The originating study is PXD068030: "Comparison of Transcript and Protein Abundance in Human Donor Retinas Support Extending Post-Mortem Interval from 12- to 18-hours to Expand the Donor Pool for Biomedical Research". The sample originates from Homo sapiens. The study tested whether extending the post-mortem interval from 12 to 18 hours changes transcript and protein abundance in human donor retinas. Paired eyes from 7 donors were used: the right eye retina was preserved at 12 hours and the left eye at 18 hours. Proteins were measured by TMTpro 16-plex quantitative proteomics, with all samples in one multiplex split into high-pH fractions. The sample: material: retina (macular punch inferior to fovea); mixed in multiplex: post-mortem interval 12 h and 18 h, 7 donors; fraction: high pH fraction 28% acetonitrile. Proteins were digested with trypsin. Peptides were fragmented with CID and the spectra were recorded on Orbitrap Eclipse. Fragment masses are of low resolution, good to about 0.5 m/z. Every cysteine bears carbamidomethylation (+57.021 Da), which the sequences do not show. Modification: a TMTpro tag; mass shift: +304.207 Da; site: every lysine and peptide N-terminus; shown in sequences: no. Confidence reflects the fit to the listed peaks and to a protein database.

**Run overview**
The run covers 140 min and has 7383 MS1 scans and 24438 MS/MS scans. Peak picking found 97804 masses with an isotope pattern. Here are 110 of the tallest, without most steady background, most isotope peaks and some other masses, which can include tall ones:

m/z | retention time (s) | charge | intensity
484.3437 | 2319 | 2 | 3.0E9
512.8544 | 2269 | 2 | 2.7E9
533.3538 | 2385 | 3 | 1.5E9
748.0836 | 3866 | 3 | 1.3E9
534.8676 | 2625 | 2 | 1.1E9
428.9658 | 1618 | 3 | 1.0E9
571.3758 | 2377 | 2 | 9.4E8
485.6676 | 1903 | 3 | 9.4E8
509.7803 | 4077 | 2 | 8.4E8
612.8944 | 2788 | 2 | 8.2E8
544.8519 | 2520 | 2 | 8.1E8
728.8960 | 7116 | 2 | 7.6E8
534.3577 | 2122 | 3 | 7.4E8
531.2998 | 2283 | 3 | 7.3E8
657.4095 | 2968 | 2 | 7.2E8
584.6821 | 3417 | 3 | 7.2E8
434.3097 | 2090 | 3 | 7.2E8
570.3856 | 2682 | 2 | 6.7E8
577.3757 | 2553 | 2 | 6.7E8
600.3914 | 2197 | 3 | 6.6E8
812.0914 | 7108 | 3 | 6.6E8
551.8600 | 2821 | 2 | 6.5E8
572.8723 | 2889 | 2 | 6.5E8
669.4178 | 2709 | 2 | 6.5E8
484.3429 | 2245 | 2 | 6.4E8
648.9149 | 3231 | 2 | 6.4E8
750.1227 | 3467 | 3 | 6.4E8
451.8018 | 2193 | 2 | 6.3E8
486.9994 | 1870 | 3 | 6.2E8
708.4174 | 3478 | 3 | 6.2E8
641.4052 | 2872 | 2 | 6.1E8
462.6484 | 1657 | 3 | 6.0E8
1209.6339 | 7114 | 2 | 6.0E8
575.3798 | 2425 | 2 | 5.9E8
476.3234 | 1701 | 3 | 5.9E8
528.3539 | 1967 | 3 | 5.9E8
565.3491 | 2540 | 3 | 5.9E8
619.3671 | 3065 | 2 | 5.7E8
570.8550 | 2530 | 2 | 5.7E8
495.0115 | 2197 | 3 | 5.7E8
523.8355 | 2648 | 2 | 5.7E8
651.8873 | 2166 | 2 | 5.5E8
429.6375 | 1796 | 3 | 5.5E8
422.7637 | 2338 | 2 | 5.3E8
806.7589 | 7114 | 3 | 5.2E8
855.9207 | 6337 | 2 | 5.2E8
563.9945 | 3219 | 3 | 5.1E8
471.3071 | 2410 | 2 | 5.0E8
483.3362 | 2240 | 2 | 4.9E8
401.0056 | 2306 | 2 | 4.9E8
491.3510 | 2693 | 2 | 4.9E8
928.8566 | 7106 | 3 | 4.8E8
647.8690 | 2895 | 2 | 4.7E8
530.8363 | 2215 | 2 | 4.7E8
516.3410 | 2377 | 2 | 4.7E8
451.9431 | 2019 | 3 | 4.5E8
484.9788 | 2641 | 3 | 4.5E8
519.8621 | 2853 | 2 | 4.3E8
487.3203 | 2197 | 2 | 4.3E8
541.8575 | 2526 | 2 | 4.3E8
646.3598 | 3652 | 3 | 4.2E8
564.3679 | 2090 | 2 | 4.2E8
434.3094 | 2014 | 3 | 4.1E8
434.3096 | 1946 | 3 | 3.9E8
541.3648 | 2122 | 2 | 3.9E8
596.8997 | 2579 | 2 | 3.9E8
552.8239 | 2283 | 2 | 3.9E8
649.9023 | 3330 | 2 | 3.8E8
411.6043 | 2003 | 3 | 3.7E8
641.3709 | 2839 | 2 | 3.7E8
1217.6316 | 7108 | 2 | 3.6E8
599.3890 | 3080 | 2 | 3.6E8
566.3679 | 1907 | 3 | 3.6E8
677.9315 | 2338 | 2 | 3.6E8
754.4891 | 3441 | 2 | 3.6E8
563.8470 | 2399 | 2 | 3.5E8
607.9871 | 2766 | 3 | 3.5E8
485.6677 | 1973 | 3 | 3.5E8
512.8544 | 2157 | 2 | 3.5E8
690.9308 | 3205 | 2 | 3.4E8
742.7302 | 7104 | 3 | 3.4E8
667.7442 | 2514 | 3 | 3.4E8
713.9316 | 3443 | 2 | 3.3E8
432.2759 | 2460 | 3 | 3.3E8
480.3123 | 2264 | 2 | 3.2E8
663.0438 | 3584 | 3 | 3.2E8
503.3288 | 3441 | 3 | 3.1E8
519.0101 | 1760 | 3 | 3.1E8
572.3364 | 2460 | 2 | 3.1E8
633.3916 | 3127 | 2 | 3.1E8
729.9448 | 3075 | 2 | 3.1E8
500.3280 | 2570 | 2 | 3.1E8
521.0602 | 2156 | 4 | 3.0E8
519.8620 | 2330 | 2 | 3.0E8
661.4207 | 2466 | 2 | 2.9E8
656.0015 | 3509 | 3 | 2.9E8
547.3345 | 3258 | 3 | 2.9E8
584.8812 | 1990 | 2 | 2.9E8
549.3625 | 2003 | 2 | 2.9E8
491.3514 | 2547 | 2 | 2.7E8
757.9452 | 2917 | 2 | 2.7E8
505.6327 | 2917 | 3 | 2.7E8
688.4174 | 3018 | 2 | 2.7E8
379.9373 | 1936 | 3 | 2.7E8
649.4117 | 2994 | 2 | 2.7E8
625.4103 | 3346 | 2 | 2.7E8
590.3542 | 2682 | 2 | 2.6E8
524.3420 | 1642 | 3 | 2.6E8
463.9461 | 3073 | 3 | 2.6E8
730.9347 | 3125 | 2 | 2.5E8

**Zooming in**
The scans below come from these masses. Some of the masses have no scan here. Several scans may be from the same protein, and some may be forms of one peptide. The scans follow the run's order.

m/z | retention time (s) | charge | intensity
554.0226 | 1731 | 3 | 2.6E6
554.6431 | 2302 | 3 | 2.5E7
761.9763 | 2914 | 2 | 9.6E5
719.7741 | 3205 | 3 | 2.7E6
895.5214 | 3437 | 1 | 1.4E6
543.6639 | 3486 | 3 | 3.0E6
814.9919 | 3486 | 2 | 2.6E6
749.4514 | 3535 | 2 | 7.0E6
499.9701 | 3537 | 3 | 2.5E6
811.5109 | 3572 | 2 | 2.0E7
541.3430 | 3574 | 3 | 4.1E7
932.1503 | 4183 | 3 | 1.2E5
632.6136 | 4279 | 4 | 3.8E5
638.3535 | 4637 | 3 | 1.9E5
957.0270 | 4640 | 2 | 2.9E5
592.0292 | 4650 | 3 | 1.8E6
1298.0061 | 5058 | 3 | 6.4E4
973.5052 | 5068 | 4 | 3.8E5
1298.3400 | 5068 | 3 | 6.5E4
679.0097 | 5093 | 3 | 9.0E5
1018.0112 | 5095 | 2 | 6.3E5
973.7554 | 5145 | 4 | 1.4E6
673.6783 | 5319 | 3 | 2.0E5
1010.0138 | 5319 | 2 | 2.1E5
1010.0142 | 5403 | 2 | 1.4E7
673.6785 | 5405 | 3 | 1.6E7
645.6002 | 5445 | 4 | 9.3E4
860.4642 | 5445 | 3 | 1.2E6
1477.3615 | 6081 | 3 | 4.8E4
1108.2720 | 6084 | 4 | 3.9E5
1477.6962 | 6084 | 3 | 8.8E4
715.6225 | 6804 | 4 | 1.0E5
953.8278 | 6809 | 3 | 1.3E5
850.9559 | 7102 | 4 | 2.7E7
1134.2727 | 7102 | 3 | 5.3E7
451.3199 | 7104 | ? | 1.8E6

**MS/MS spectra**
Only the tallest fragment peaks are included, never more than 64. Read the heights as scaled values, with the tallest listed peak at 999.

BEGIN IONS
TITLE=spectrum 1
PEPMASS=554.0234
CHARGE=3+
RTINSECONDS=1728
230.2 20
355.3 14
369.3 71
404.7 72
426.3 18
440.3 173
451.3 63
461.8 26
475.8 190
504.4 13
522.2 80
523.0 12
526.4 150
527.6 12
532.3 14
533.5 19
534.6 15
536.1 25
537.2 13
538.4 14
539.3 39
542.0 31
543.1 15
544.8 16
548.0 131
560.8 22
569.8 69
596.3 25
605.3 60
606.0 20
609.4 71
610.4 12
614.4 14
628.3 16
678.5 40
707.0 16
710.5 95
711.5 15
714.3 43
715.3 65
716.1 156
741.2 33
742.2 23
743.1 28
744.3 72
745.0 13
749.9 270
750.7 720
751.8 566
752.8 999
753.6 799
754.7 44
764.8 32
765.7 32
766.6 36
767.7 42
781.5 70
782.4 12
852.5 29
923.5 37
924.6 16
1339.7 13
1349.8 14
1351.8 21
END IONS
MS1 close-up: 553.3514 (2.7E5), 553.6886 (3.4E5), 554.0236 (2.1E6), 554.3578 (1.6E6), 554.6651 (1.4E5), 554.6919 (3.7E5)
First choice: KAAATSAK
Confidence: high, 99%
What each peak is:
  451.3 y1
  522.2 y2
  609.4 y3
  710.5 y4
  781.5 y5
  852.5 y6
  923.5 y7
  369.3 b1^2+
  404.7 b2^2+
  440.3 b3^2+
  475.8 b4^2+
  526.4 b5^2+
  569.8 b6^2+
  605.3 b7^2+
  560.8 b6-H2O^2+
  596.3 b7-H2O^2+
  548.0 prec-H2O^3+
  523.0 y2 iso1
  610.4 y3 iso1
  711.5 y4 iso1
  782.4 y5 iso1
  924.6 y7 iso1

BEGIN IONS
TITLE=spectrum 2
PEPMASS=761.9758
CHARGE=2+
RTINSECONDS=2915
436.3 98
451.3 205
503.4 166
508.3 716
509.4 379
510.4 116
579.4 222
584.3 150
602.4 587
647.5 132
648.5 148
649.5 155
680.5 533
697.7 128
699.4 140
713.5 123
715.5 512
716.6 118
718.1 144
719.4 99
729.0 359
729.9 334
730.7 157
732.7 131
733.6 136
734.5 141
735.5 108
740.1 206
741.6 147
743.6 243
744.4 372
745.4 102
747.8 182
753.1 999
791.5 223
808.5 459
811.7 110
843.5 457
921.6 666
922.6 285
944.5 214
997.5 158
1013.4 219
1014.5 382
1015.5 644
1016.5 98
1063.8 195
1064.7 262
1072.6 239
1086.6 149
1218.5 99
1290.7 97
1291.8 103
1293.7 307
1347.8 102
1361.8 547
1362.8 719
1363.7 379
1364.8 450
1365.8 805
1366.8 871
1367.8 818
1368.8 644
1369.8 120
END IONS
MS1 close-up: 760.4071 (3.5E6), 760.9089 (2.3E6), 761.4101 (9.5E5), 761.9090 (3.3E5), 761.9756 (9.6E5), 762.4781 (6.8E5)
First choice: PTVLQTAGK
Confidence: high, 99%
What each peak is:
  451.3 y1
  508.3 y2
  579.4 y3
  680.5 y4
  808.5 y5
  921.6 y6
  503.4 b2
  602.4 b3
  715.5 b4
  843.5 b5
  944.5 b6
  1015.5 b7
  1072.6 b8
  791.5 y5-NH3
  584.3 b3-H2O
  997.5 b7-H2O
  753.1 prec-H2O^2+
  716.6 b4 iso1
  922.6 y6 iso1
  1016.5 b7 iso1

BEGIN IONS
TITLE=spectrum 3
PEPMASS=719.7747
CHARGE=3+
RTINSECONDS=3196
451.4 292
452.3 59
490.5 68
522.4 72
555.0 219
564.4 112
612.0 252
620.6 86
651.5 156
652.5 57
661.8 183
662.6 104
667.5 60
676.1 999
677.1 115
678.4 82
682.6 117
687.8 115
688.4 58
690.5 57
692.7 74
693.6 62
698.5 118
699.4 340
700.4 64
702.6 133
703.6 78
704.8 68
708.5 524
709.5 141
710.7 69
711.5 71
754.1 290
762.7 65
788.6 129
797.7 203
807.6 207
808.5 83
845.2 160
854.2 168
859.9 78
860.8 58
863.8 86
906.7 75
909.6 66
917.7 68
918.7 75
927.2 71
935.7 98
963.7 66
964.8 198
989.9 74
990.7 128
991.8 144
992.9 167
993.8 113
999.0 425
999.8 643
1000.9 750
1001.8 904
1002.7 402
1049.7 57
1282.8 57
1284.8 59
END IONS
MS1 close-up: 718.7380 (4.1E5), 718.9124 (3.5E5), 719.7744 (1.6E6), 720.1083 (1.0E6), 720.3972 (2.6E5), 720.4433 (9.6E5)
First choice: KELENQVGSLK
Confidence: high, 99%
What each peak is:
  451.4 y1
  564.4 y2
  651.5 y3
  708.5 y4
  807.6 y5
  935.7 y6
  1049.7 y7
  490.5 b3^2+
  555.0 b4^2+
  612.0 b5^2+
  676.1 b6^2+
  754.1 b8^2+
  797.7 b9^2+
  854.2 b10^2+
  690.5 y4-H2O
  788.6 b9-H2O^2+
  845.2 b10-H2O^2+
  452.3 y1 iso1
  652.5 y3 iso1
  808.5 y5 iso1

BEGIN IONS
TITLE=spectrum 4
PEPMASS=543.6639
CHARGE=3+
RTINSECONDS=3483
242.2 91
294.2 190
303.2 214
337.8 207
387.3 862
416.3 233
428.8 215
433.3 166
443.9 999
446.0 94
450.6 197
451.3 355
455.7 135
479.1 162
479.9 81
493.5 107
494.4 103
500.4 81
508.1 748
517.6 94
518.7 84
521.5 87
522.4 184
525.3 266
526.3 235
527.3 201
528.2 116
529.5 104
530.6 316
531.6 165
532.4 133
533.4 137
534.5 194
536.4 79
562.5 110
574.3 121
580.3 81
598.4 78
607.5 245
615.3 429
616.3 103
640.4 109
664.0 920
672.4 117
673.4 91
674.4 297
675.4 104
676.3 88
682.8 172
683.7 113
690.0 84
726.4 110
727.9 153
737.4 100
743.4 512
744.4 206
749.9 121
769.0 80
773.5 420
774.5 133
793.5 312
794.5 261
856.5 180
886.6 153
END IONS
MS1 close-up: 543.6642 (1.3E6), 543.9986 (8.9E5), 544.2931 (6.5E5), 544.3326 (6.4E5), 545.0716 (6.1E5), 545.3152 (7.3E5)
First choice: QIQVLQAQLQR
Confidence: high, 99%
What each peak is:
  303.2 y2
  416.3 y3
  615.3 y5
  743.4 y6
  856.5 y7
  428.8 y7^2+
  433.3 b1
  674.4 b3
  773.5 b4
  387.3 b4^2+
  886.6 b5
  443.9 b5^2+
  508.1 b6^2+
  607.5 b8^2+
  664.0 b9^2+
  727.9 b10^2+
  616.3 y5 iso1
  675.4 b3 iso1
  744.4 y6 iso1
  774.5 b4 iso1

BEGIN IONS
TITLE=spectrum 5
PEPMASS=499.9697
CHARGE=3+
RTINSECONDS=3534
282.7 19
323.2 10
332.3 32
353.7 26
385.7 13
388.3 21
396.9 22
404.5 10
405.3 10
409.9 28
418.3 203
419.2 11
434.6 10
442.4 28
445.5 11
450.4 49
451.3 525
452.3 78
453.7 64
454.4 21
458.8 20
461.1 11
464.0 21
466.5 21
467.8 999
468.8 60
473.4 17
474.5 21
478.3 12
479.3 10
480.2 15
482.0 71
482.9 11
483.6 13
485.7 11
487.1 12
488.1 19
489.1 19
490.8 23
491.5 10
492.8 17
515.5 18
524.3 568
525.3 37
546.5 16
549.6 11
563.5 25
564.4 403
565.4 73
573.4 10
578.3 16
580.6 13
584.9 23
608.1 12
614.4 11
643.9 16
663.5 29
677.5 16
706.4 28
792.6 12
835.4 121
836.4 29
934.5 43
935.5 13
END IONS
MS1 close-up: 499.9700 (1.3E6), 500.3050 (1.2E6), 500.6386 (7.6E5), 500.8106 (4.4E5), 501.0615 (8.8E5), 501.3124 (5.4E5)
First choice: CLQEVLK
Confidence: fairly high, 95%
What each peak is:
  451.3 y1
  564.4 y2
  663.5 y3
  332.3 y3^2+
  396.9 y4^2+
  706.4 b3
  835.4 b4
  418.3 b4^2+
  934.5 b5
  467.8 b5^2+
  524.3 b6^2+
  452.3 y1 iso1
  565.4 y2 iso1
  836.4 b4 iso1
  935.5 b5 iso1

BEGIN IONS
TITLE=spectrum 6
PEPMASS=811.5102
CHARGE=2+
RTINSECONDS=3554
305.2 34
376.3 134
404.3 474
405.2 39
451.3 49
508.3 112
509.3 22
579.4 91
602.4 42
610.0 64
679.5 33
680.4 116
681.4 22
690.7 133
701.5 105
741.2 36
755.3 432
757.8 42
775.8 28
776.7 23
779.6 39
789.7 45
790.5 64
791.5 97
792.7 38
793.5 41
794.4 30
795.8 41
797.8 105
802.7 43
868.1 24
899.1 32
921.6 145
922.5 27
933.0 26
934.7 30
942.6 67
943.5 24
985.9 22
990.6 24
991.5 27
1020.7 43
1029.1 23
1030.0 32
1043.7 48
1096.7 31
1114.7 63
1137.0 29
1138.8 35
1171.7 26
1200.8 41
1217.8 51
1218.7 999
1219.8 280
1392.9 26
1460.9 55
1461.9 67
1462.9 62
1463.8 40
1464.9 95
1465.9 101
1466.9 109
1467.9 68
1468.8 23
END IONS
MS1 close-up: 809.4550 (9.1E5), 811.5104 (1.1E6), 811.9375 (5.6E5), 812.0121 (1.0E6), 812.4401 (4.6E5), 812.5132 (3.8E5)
Compared with scan 2, this peptide measures about 99.07 Da heavier. Shared peaks include that scan's y1, y2, y3, y4 and y6. Shifted by that mass: scan 2's b2 to 602.4 (b3 here), b3 to 701.5 (b4 here), b5 to 942.6 (b6 here), b6 to 1043.7 (b7 here), b7 to 1114.7 (b8 here).
First choice: VPTVLQTAGK
Confidence: high, 99%
What each peak is:
  451.3 y1
  508.3 y2
  579.4 y3
  680.4 y4
  921.6 y6
  1020.7 y7
  1218.7 y9
  610.0 y9^2+
  404.3 b1
  602.4 b3
  701.5 b4
  942.6 b6
  1043.7 b7
  1114.7 b8
  1171.7 b9
  790.5 y5-H2O
  791.5 y5-NH3
  1200.8 y9-H2O
  1096.7 b8-H2O
  376.3 a1
  405.2 b1 iso1
  509.3 y2 iso1
  681.4 y4 iso1
  922.5 y6 iso1
  943.5 b6 iso1
  1219.8 y9 iso1

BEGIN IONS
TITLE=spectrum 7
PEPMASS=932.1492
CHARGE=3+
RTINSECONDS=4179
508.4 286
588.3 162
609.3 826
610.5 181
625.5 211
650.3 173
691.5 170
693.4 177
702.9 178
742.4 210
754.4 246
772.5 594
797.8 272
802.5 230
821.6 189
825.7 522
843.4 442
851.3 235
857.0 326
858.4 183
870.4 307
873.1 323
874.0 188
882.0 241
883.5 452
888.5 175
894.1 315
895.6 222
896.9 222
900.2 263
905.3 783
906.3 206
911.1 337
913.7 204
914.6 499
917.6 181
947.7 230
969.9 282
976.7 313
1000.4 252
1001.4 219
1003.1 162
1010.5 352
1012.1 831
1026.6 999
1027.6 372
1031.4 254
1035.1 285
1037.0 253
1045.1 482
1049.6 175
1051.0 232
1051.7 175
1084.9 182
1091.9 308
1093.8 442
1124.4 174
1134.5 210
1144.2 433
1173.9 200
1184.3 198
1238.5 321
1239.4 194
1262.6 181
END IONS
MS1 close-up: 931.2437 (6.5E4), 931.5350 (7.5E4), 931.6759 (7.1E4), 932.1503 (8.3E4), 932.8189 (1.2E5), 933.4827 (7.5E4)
First choice: TDVATGSLGQGLGAACGMAYTGK
Confidence: fairly high, 90%
What each peak is:
  508.4 y2
  609.3 y3
  772.5 y4
  843.4 y5
  1031.4 y7
  1262.6 y9
  691.5 b4
  1049.6 b8
  702.9 b12^2+
  802.5 b15^2+
  911.1 b17^2+
  976.7 b18^2+
  1012.1 b19^2+
  1093.8 b20^2+
  1144.2 b21^2+
  754.4 y4-H2O

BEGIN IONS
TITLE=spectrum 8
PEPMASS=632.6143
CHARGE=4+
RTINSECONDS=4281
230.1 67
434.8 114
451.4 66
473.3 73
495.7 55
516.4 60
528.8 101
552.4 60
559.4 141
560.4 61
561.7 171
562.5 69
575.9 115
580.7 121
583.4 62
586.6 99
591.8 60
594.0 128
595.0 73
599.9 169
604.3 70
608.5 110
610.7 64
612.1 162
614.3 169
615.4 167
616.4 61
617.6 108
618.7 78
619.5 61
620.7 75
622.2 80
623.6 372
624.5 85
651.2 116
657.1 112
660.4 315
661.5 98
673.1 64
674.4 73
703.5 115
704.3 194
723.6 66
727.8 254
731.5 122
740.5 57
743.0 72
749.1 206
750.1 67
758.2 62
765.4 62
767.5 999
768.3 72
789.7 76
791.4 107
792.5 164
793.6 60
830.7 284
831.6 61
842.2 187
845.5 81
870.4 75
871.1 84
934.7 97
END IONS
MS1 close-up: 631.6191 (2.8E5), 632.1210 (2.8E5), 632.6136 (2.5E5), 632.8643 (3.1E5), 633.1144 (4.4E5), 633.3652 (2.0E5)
First choice: LLEAHYARPEVVGQTSALLR
Confidence: high, 99%
What each peak is:
  559.4 y5
  845.5 y8
  749.1 y14^2+
  830.7 y15^2+
  599.9 y16^3+
  731.5 b4
  434.8 b5^2+
  516.4 b6^2+
  743.0 b10^2+
  792.5 b11^2+
  528.8 b11^3+
  842.2 b12^2+
  703.5 a4
  623.6 y17^3+ or b14^3+
  660.4 y6 or b3
  934.7 y17^2+ or b14^2+
  560.4 y5 iso1

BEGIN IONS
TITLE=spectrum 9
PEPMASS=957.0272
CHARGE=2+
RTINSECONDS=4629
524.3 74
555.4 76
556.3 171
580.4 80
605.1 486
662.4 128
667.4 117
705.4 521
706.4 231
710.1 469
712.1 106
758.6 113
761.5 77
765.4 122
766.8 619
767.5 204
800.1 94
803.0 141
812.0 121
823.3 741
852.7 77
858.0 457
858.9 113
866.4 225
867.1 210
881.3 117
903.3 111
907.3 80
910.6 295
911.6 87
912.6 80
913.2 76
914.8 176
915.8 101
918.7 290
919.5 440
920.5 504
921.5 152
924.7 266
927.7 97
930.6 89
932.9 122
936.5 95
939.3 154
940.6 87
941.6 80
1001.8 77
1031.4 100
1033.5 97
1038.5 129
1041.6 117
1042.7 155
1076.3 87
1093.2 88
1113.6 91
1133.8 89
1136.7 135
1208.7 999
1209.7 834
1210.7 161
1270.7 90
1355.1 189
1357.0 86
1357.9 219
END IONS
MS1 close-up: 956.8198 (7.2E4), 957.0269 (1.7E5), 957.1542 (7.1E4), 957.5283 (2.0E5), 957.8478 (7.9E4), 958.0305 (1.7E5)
First choice: HNPGGPSSAVPLLLSY
Confidence: high, 99%
What each peak is:
  705.4 y6
  1357.9 y14
  556.3 b2
  767.5 b5
  1038.5 b8
  555.4 b9^2+
  1208.7 b10
  605.1 b10^2+
  710.1 b12^2+
  766.8 b13^2+
  823.3 b14^2+
  706.4 y6 iso1
  1209.7 b10 iso1

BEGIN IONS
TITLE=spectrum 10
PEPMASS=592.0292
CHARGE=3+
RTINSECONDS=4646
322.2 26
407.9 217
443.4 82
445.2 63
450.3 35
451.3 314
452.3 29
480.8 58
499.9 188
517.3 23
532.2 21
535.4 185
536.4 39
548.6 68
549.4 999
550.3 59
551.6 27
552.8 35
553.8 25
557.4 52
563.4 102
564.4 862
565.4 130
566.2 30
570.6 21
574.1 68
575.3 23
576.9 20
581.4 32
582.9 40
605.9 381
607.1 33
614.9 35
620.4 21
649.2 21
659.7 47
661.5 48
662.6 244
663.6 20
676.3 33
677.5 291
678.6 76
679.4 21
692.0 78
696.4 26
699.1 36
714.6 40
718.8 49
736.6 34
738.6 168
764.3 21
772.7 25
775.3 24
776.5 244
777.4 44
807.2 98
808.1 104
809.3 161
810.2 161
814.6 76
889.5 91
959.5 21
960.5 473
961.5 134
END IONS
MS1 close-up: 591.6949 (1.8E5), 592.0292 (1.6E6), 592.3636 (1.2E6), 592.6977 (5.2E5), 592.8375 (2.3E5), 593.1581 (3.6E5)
First choice: GVAEDIAHILK
Confidence: high, 99%
What each peak is:
  451.3 y1
  564.4 y2
  677.5 y3
  814.6 y4
  407.9 y4^2+
  499.9 y6^2+
  557.4 y7^2+
  661.5 b4
  776.5 b5
  889.5 b6
  960.5 b7
  480.8 b7^2+
  549.4 b8^2+
  605.9 b9^2+
  662.6 b10^2+
  443.4 y5^2+ or b2-H2O
  452.3 y1 iso1
  565.4 y2 iso1
  678.6 y3 iso1
  777.4 b5 iso1
  961.5 b7 iso1

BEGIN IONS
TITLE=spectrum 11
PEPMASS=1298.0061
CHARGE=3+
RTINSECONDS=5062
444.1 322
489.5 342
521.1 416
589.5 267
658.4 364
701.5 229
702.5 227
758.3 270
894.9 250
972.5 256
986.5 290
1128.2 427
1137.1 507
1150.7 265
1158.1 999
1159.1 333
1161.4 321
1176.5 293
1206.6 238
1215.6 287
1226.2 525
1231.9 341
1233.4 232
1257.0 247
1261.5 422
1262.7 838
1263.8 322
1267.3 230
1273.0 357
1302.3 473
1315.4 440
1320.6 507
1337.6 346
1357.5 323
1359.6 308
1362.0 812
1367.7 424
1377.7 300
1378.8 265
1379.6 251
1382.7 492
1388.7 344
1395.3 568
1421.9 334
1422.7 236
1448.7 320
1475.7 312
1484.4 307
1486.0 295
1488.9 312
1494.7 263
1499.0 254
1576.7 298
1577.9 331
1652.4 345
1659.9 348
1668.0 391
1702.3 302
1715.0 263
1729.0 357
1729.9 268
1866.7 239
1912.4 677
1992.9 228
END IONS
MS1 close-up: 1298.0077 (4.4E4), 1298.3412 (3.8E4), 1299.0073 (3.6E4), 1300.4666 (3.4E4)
First choice: ALVIGEVTSGGCQPPQTYHVDDTNLYLTIPTAR at M+1
Confidence: high, 99%
What each peak is:
  444.1 y4
  658.4 y6
  1262.7 y11
  1377.7 y12
  1729.0 y15
  1992.9 y17
  1158.1 y20^2+
  1302.3 y22^2+
  1359.6 y24^2+
  1652.4 y30^2+
  1702.3 y31^2+
  489.5 b2
  701.5 b4
  986.5 b7
  1231.9 b10
  1576.7 b13
  1150.7 b19^2+
  1315.4 b22^2+
  1422.7 b24^2+
  1668.0 b28^2+
  1263.8 y11 iso1
  1378.8 y12 iso1
  1577.9 b13 iso1
  1729.9 y15 iso1

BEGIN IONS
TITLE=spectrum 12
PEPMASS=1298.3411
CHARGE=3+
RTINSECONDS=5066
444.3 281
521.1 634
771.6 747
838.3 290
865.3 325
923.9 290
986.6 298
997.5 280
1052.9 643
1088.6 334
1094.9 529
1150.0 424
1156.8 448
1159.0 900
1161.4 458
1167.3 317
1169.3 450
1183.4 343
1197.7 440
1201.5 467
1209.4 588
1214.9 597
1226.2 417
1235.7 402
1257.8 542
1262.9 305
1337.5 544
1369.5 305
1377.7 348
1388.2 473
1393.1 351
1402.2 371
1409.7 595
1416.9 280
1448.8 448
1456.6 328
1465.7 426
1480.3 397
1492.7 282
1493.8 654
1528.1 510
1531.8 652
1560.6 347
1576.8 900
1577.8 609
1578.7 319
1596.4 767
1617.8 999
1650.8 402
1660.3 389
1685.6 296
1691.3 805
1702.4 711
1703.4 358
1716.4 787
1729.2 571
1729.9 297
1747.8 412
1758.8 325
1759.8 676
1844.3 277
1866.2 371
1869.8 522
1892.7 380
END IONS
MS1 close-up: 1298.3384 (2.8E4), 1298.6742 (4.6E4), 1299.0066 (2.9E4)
First choice: ALVIGEVTSGGCQPPQTYHVDDTNLYLTIPTAR at M+2
Confidence: fairly high, 85%
What each peak is:
  444.3 y4
  771.6 y7
  1262.9 y11
  1377.7 y12
  1492.7 y13
  1729.2 y15
  865.3 y15^2+
  1758.8 y32^2+
  986.6 b7
  1448.8 b12
  1576.8 b13
  1257.8 b21^2+
  1577.8 b13 iso1

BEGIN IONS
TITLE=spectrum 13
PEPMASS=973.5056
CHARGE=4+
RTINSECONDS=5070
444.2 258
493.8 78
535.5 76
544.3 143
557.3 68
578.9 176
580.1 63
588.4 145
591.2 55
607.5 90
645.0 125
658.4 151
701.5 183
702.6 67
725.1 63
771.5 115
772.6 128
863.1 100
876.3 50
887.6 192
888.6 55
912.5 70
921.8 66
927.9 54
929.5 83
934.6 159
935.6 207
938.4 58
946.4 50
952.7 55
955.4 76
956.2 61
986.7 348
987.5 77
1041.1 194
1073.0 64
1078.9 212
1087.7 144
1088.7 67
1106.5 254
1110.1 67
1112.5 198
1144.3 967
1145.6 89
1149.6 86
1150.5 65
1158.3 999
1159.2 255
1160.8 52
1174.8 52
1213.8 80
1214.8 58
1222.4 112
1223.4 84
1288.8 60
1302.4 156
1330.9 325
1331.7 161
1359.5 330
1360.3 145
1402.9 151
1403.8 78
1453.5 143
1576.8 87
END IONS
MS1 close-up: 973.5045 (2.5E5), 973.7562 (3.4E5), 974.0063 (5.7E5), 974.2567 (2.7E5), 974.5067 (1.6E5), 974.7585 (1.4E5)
First choice: ALVIGEVTSGGCQPPQTYHVDDTNLYLTIPTAR
Confidence: high, 99%
What each peak is:
  444.2 y4
  557.3 y5
  658.4 y6
  771.5 y7
  934.6 y8
  946.4 y16^2+
  1158.3 y20^2+
  772.6 y20^3+
  1222.4 y21^2+
  1302.4 y22^2+
  1330.9 y23^2+
  1359.5 y24^2+
  1402.9 y25^2+
  935.6 y25^3+
  1453.5 y26^2+
  588.4 b3
  701.5 b4
  887.6 b6
  986.7 b7
  493.8 b7^2+
  1087.7 b8
  1174.8 b9
  1288.8 b11
  645.0 b11^2+
  1576.8 b13
  1213.8 b10-H2O or y21-NH3^2+
  702.6 b4 iso1
  888.6 b6 iso1
  987.5 b7 iso1
  1088.7 b8 iso1

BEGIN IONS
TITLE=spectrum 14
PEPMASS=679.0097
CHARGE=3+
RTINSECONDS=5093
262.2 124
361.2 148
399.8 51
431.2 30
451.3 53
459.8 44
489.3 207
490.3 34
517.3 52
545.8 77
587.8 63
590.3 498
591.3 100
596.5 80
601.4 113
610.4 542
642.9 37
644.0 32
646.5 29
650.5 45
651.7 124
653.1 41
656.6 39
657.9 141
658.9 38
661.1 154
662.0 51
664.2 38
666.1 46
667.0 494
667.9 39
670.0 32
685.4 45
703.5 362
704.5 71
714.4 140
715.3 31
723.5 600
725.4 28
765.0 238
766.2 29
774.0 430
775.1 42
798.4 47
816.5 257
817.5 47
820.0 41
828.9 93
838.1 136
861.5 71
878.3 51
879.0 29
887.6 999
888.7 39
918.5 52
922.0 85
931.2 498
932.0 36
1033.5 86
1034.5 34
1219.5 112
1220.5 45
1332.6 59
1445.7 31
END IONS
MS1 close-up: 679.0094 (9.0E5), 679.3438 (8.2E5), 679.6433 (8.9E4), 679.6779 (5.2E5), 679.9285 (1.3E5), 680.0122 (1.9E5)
First choice: FDM(ox)FGDGELLTQVSR
Confidence: high, 99%
What each peak is:
  262.2 y2
  361.2 y3
  489.3 y4
  590.3 y5
  703.5 y6
  816.5 y7
  587.8 y11^2+
  661.1 y12^2+
  714.4 b3
  861.5 b4
  918.5 b5
  1033.5 b6
  545.8 b7^2+
  1219.5 b8
  610.4 b8^2+
  1332.6 b9
  667.0 b9^2+
  1445.7 b10
  723.5 b10^2+
  774.0 b11^2+
  838.1 b12^2+
  887.6 b13^2+
  931.2 b14^2+
  685.4 y6-H2O
  399.8 y7-H2O^2+
  601.4 b8-H2O^2+
  657.9 b9-H2O^2+
  765.0 b11-H2O^2+
  828.9 b12-H2O^2+
  922.0 b14-H2O^2+
  490.3 y4 iso1
  591.3 y5 iso1
  704.5 y6 iso1
  715.3 b3 iso1
  817.5 y7 iso1
  1034.5 b6 iso1
  1220.5 b8 iso1

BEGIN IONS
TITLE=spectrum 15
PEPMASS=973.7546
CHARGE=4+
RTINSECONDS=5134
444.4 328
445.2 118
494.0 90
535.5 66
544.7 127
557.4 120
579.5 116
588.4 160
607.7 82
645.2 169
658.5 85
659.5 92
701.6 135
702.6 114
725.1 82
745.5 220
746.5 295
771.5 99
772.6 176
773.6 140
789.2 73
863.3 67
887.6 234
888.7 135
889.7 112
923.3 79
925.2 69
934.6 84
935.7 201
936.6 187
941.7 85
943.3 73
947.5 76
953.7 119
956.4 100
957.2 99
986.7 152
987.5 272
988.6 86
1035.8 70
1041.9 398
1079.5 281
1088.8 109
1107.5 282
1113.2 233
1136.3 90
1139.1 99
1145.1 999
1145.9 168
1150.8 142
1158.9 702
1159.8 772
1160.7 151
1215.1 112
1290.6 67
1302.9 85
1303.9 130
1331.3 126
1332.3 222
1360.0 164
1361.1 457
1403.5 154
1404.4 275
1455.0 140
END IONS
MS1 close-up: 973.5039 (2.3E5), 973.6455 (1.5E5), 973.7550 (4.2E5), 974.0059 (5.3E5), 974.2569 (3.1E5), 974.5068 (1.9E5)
First choice: ALVIGEVTSGGCQPPQTYHVDDTNLYLTIPTAR at M+1
Confidence: medium, 75%
Also possible: ALVIGEVTSGGCQPPQTYHVDDTN(deam)LYLTIPTAR - very low, 10%
What each peak is for the leading candidate:
  444.4 y4
  557.4 y5
  658.5 y6
  771.5 y7
  934.6 y8
  772.6 y20^3+
  935.7 y25^3+
  588.4 b3
  701.6 b4
  887.6 b6
  986.7 b7
  789.2 b13^2+
  1150.8 b19^2+
  445.2 y4 iso1
  888.7 b6 iso1

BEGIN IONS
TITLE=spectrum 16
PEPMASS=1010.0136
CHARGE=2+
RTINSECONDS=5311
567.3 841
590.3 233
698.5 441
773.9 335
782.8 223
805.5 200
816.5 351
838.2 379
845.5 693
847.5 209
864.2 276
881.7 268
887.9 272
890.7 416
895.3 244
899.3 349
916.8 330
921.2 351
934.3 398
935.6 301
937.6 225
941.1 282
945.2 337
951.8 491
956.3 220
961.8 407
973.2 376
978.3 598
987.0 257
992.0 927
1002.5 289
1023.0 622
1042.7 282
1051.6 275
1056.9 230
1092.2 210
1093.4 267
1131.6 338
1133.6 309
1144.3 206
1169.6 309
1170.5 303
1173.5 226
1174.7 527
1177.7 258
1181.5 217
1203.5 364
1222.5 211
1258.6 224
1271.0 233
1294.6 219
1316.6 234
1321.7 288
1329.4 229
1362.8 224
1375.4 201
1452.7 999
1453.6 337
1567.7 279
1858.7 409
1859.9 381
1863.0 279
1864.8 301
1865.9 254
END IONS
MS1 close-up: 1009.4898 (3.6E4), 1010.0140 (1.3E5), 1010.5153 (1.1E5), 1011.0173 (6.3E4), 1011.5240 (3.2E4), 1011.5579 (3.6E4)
Relative to scan 14, the neutral mass is about 15.99 Da lighter. Shared peaks include scan 14's y5 and y7. Moved by the same mass: that scan's b3 to 698.5, b4 to 845.5, b8 to 1203.5, b9 to 1316.6.
First choice: FDMFGDGELLTQVSR
Confidence: high, 99%
What each peak is:
  590.3 y5
  816.5 y7
  1002.5 y9
  1174.7 y11
  1321.7 y12
  1452.7 y13
  1567.7 y14
  567.3 b2
  698.5 b3
  845.5 b4
  1203.5 b8
  1316.6 b9
  1453.6 y13 iso1

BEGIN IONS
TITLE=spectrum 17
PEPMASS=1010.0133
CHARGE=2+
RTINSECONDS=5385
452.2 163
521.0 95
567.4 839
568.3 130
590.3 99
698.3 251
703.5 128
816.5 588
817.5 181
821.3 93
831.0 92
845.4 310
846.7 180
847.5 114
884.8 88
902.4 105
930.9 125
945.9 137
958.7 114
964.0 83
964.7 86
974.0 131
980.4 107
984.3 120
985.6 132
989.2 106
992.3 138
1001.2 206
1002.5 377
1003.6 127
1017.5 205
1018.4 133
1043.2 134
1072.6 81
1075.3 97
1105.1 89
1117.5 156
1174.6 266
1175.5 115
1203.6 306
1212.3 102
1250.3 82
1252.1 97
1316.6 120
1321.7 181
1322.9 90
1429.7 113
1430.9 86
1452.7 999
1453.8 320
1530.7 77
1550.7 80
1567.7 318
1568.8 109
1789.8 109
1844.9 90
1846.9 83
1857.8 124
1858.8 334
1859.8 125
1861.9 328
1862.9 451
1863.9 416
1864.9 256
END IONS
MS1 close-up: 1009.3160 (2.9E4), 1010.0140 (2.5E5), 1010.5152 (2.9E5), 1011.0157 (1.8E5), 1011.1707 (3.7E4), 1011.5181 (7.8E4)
Same precursor as scan 16. Recurring here: scan 16's b9, y5, y7, y9, y11, y12, y13 and y14.
First choice: FDMFGDGELLTQVSR
Confidence: high, 99%
What each peak is:
  590.3 y5
  703.5 y6
  816.5 y7
  1002.5 y9
  1117.5 y10
  1174.6 y11
  1321.7 y12
  1452.7 y13
  1567.7 y14
  452.2 b1
  567.4 b2
  698.3 b3
  845.4 b4
  902.4 b5
  1017.5 b6
  1203.6 b8
  1316.6 b9
  1429.7 b10
  1530.7 b11
  1844.9 b14
  1550.7 y14-NH3
  1001.2 prec-H2O^2+
  568.3 b2 iso1
  817.5 y7 iso1
  1003.6 y9 iso1
  1018.4 b6 iso1
  1175.5 y11 iso1
  1322.9 y12 iso1
  1430.9 b10 iso1
  1453.8 y13 iso1
  1568.8 y14 iso1

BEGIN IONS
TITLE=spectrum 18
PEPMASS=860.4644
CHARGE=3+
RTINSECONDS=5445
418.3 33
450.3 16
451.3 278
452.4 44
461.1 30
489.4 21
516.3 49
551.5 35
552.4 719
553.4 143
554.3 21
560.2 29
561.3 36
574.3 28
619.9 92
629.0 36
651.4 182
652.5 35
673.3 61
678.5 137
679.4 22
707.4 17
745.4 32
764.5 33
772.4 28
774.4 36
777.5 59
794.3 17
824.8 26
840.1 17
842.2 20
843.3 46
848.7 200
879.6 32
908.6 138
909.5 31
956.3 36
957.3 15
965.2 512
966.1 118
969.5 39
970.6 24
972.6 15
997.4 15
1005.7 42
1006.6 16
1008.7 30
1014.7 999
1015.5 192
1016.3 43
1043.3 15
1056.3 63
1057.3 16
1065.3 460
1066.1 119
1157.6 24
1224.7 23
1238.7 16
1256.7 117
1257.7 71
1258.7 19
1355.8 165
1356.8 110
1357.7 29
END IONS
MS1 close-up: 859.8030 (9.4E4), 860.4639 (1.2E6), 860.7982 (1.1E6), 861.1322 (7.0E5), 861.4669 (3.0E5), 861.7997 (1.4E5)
First choice: LASMDFSTVVSEEDLVTK
Confidence: high, 99%
What each peak is:
  451.3 y1
  552.4 y2
  651.4 y3
  764.5 y4
  1008.7 y6
  1224.7 y8
  418.3 b1
  489.4 b2
  707.4 b4
  969.5 b6
  1157.6 b8
  1256.7 b9
  629.0 b9^2+
  1355.8 b10
  678.5 b10^2+
  908.6 b14^2+
  965.2 b15^2+
  1014.7 b16^2+
  1065.3 b17^2+
  619.9 b9-H2O^2+
  777.5 b12-H2O^2+
  452.4 y1 iso1
  553.4 y2 iso1
  652.5 y3 iso1
  970.6 b6 iso1
  1257.7 b9 iso1
  1356.8 b10 iso1

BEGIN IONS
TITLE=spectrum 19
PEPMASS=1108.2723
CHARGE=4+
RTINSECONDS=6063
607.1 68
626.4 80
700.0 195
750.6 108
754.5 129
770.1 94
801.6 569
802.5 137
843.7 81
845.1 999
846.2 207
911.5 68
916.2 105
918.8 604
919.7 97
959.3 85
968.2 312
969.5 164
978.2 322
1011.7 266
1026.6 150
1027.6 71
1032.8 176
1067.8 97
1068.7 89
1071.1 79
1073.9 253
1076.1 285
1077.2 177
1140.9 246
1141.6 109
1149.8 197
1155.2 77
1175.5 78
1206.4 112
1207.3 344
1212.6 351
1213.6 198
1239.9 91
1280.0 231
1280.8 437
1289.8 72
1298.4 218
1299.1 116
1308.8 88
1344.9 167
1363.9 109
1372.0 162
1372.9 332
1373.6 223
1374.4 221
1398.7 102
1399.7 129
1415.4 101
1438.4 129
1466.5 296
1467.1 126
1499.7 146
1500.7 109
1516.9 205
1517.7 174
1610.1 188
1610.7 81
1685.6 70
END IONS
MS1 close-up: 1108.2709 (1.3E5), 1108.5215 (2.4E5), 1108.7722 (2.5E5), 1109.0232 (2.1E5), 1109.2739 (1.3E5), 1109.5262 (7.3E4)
First choice: SYAQSQGWWTGEGEFNFSEVFSPVEDHLDCGAGK
Confidence: high, 99%
What each peak is:
  911.5 y6
  801.6 y12^2+
  845.1 y13^2+
  918.8 y14^2+
  968.2 y15^2+
  1032.8 y16^2+
  1076.1 y17^2+
  1149.8 y18^2+
  1280.0 y20^2+
  1344.9 y21^2+
  1372.9 y22^2+
  1466.5 y24^2+
  978.2 y24^3+
  1516.9 y25^2+
  1011.7 y25^3+
  1610.1 y26^2+
  626.4 b3
  754.5 b4
  969.5 b6
  1026.6 b7
  1212.6 b8
  607.1 b8^2+
  1398.7 b9
  1499.7 b10
  1685.6 b12
  1298.4 b20^2+
  1372.0 b21^2+
  1415.4 b22^2+
  1140.9 b17^2+ or y18-H2O^2+
  1027.6 b7 iso1
  1213.6 b8 iso1
  1500.7 b10 iso1

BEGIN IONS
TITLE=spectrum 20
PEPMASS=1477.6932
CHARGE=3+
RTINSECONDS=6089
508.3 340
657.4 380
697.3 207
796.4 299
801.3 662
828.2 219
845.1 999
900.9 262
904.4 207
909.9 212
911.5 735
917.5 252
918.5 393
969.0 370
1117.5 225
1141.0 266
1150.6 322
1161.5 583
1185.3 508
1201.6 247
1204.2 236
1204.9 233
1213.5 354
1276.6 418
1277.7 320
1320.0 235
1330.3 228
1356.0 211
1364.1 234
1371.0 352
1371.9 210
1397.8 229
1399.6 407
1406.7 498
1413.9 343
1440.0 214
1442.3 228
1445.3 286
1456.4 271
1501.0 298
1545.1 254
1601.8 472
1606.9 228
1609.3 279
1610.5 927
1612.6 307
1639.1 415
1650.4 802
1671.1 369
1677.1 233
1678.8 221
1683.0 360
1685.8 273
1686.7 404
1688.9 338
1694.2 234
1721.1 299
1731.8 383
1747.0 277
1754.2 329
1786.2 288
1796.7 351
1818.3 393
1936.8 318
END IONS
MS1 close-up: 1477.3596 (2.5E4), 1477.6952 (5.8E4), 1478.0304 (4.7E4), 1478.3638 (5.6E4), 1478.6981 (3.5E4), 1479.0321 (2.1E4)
First choice: SYAQSQGWWTGEGEFNFSEVFSPVEDHLDCGAGK at M+1
Confidence: low, 60%
Also possible: SYAQSQGWWTGEGEFN(deam)FSEVFSPVEDHLDCGAGK - very low, 10%; SYAQ(deam)SQGWWTGEGEFNFSEVFSPVEDHLDCGAGK - very low, 5%; SYAQSQ(deam)GWWTGEGEFNFSEVFSPVEDHLDCGAGK - very low, 5%
What each peak is for the leading candidate:
  508.3 y2
  796.4 y5
  911.5 y6
  1161.5 y8
  1276.6 y9
  1601.8 y12
  801.3 y12^2+
  1688.9 y13
  845.1 y13^2+
  918.5 y14^2+
  1731.8 y28^2+
  1685.8 b12
  1818.3 b29^2+
  1364.1 y22-H2O^2+
  1786.2 y29-H2O^2+
  1277.7 y9 iso1

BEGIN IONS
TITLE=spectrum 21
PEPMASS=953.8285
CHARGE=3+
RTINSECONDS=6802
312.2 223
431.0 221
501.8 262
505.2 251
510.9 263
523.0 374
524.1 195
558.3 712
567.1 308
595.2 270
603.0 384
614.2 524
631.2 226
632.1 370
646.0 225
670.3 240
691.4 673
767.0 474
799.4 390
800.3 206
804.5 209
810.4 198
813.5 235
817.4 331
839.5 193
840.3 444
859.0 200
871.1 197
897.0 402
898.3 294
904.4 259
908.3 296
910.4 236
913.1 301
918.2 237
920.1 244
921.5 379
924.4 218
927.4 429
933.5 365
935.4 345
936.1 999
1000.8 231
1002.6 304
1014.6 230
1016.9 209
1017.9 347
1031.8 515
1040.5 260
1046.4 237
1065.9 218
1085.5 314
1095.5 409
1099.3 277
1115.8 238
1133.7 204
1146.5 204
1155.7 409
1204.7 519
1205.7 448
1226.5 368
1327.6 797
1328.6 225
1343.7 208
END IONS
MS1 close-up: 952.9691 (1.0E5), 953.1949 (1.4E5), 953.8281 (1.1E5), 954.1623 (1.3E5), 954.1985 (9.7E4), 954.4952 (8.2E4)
First choice: TAVDLESLASQLTADLQEVSGDHR
Confidence: high, 99%
What each peak is:
  312.2 y2
  670.3 y6
  799.4 y7
  927.4 y8
  1040.5 y9
  1155.7 y10
  1226.5 y11
  1327.6 y12
  1085.5 y20^2+
  691.4 b4
  804.5 b5
  933.5 b6
  1133.7 b8
  1204.7 b9
  767.0 b12^2+
  817.4 b13^2+
  1095.5 b18^2+
  558.3 b3-H2O
  910.4 b15^2+ or y8-NH3
  800.3 y7 iso1
  1205.7 b9 iso1
  1328.6 y12 iso1

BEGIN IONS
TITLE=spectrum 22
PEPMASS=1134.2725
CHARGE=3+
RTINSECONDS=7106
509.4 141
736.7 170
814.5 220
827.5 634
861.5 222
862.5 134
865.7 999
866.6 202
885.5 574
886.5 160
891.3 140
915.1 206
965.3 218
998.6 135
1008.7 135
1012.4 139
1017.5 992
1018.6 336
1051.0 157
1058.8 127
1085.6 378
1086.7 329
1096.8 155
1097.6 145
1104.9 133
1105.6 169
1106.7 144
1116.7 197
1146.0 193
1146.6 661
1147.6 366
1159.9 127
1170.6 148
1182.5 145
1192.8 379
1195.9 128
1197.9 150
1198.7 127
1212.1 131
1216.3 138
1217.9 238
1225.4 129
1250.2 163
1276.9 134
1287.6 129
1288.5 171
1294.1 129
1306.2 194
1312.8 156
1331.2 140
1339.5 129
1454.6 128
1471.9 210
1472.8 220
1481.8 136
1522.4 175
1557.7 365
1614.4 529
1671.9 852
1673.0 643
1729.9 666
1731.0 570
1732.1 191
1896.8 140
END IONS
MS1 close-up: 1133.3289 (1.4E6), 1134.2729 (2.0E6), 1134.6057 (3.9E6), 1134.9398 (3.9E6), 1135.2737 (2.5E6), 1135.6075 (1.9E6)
First choice: AWDLAGVEPDITVPM(ox)SEALSIAQDIVALR
Confidence: fairly high, 90%
What each peak is:
  814.5 y7
  885.5 y8
  998.6 y9
  1085.6 y10
  1198.7 y11
  1729.9 y16
  865.7 y16^2+
  915.1 y17^2+
  965.3 y18^2+
  1192.8 y22^2+
  1306.2 y25^2+
  861.5 b5
  1017.5 b7
  509.4 b7^2+
  1146.6 b8
  1671.9 b13
  1294.1 b22^2+
  1557.7 b27^2+
  862.5 b5 iso1
  886.5 y8 iso1
  1018.6 b7 iso1
  1086.7 y10 iso1
  1147.6 b8 iso1
  1673.0 b13 iso1
  1731.0 y16 iso1

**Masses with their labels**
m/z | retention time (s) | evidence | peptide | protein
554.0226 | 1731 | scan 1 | KAAATSAK | NCL
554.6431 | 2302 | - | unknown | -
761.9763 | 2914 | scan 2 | PTVLQTAGK | RBP3
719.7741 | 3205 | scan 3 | KELENQVGSLK | SLMAP
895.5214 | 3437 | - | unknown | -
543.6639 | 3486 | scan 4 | QIQVLQAQLQR | SLMAP
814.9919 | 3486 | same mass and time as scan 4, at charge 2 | QIQVLQAQLQR | SLMAP
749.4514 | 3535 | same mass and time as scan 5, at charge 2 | CLQEVLK | RBP3 (or a close relative)
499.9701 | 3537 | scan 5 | CLQEVLK | RBP3 (or a close relative)
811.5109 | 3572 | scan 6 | VPTVLQTAGK | RBP3
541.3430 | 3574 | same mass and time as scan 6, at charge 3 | VPTVLQTAGK | RBP3
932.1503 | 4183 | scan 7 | TDVATGSLGQGLGAACGMAYTGK | TKT
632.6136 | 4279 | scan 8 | LLEAHYARPEVVGQTSALLR | RBP3
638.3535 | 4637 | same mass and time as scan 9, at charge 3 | HNPGGPSSAVPLLLSY | RBP3
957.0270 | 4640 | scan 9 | HNPGGPSSAVPLLLSY | RBP3
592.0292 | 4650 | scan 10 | GVAEDIAHILK | RBP3
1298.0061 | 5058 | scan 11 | ALVIGEVTSGGCQPPQTYHVDDTNLYLTIPTAR at M+1 | RBP3
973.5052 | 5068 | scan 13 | ALVIGEVTSGGCQPPQTYHVDDTNLYLTIPTAR | RBP3
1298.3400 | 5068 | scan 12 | ALVIGEVTSGGCQPPQTYHVDDTNLYLTIPTAR at M+2 | RBP3
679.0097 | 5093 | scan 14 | FDM(ox)FGDGELLTQVSR | RBP3
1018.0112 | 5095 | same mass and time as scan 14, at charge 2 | FDM(ox)FGDGELLTQVSR | RBP3
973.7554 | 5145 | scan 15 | ALVIGEVTSGGCQPPQTYHVDDTNLYLTIPTAR at M+1 (modification uncertain) | RBP3
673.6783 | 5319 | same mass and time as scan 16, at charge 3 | FDMFGDGELLTQVSR | RBP3
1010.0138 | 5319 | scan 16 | FDMFGDGELLTQVSR | RBP3
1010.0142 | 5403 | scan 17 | FDMFGDGELLTQVSR | RBP3
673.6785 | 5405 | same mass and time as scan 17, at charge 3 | FDMFGDGELLTQVSR | RBP3
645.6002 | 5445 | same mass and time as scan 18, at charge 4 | LASMDFSTVVSEEDLVTK | RBP3
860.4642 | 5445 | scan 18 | LASMDFSTVVSEEDLVTK | RBP3
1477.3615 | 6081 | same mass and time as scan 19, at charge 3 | SYAQSQGWWTGEGEFNFSEVFSPVEDHLDCGAGK | SCRN1
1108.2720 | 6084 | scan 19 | SYAQSQGWWTGEGEFNFSEVFSPVEDHLDCGAGK | SCRN1
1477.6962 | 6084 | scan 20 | SYAQSQGWWTGEGEFNFSEVFSPVEDHLDCGAGK at M+1 (modification uncertain) | SCRN1
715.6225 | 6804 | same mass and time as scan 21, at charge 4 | TAVDLESLASQLTADLQEVSGDHR | RBP3
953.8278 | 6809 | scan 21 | TAVDLESLASQLTADLQEVSGDHR | RBP3
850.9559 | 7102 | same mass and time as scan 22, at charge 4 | AWDLAGVEPDITVPM(ox)SEALSIAQDIVALR | RBP3
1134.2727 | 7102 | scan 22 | AWDLAGVEPDITVPM(ox)SEALSIAQDIVALR | RBP3
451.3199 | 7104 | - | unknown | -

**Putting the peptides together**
- Scans 2, 5, 6, 8, 9, 10, 11, 12, 13, 14, 15, 16, 17, 18, 21 and 22: 11 peptides of Retinol-binding protein 3 (RBP3, P10745). These scans cover residues 237-247, 332-338, 354-371, 480-495, 646-665, 675-698, 906-934, 937-946, 1047-1061 and 1164-1196 of its 1247 residues. 1 of the peptides could also come from a close relative.
- Scans 3 and 4: 2 peptides of Sarcolemmal membrane-associated protein (SLMAP, Q14BN4). These scans cover residues 544-554 and 716-726 of its 828 residues.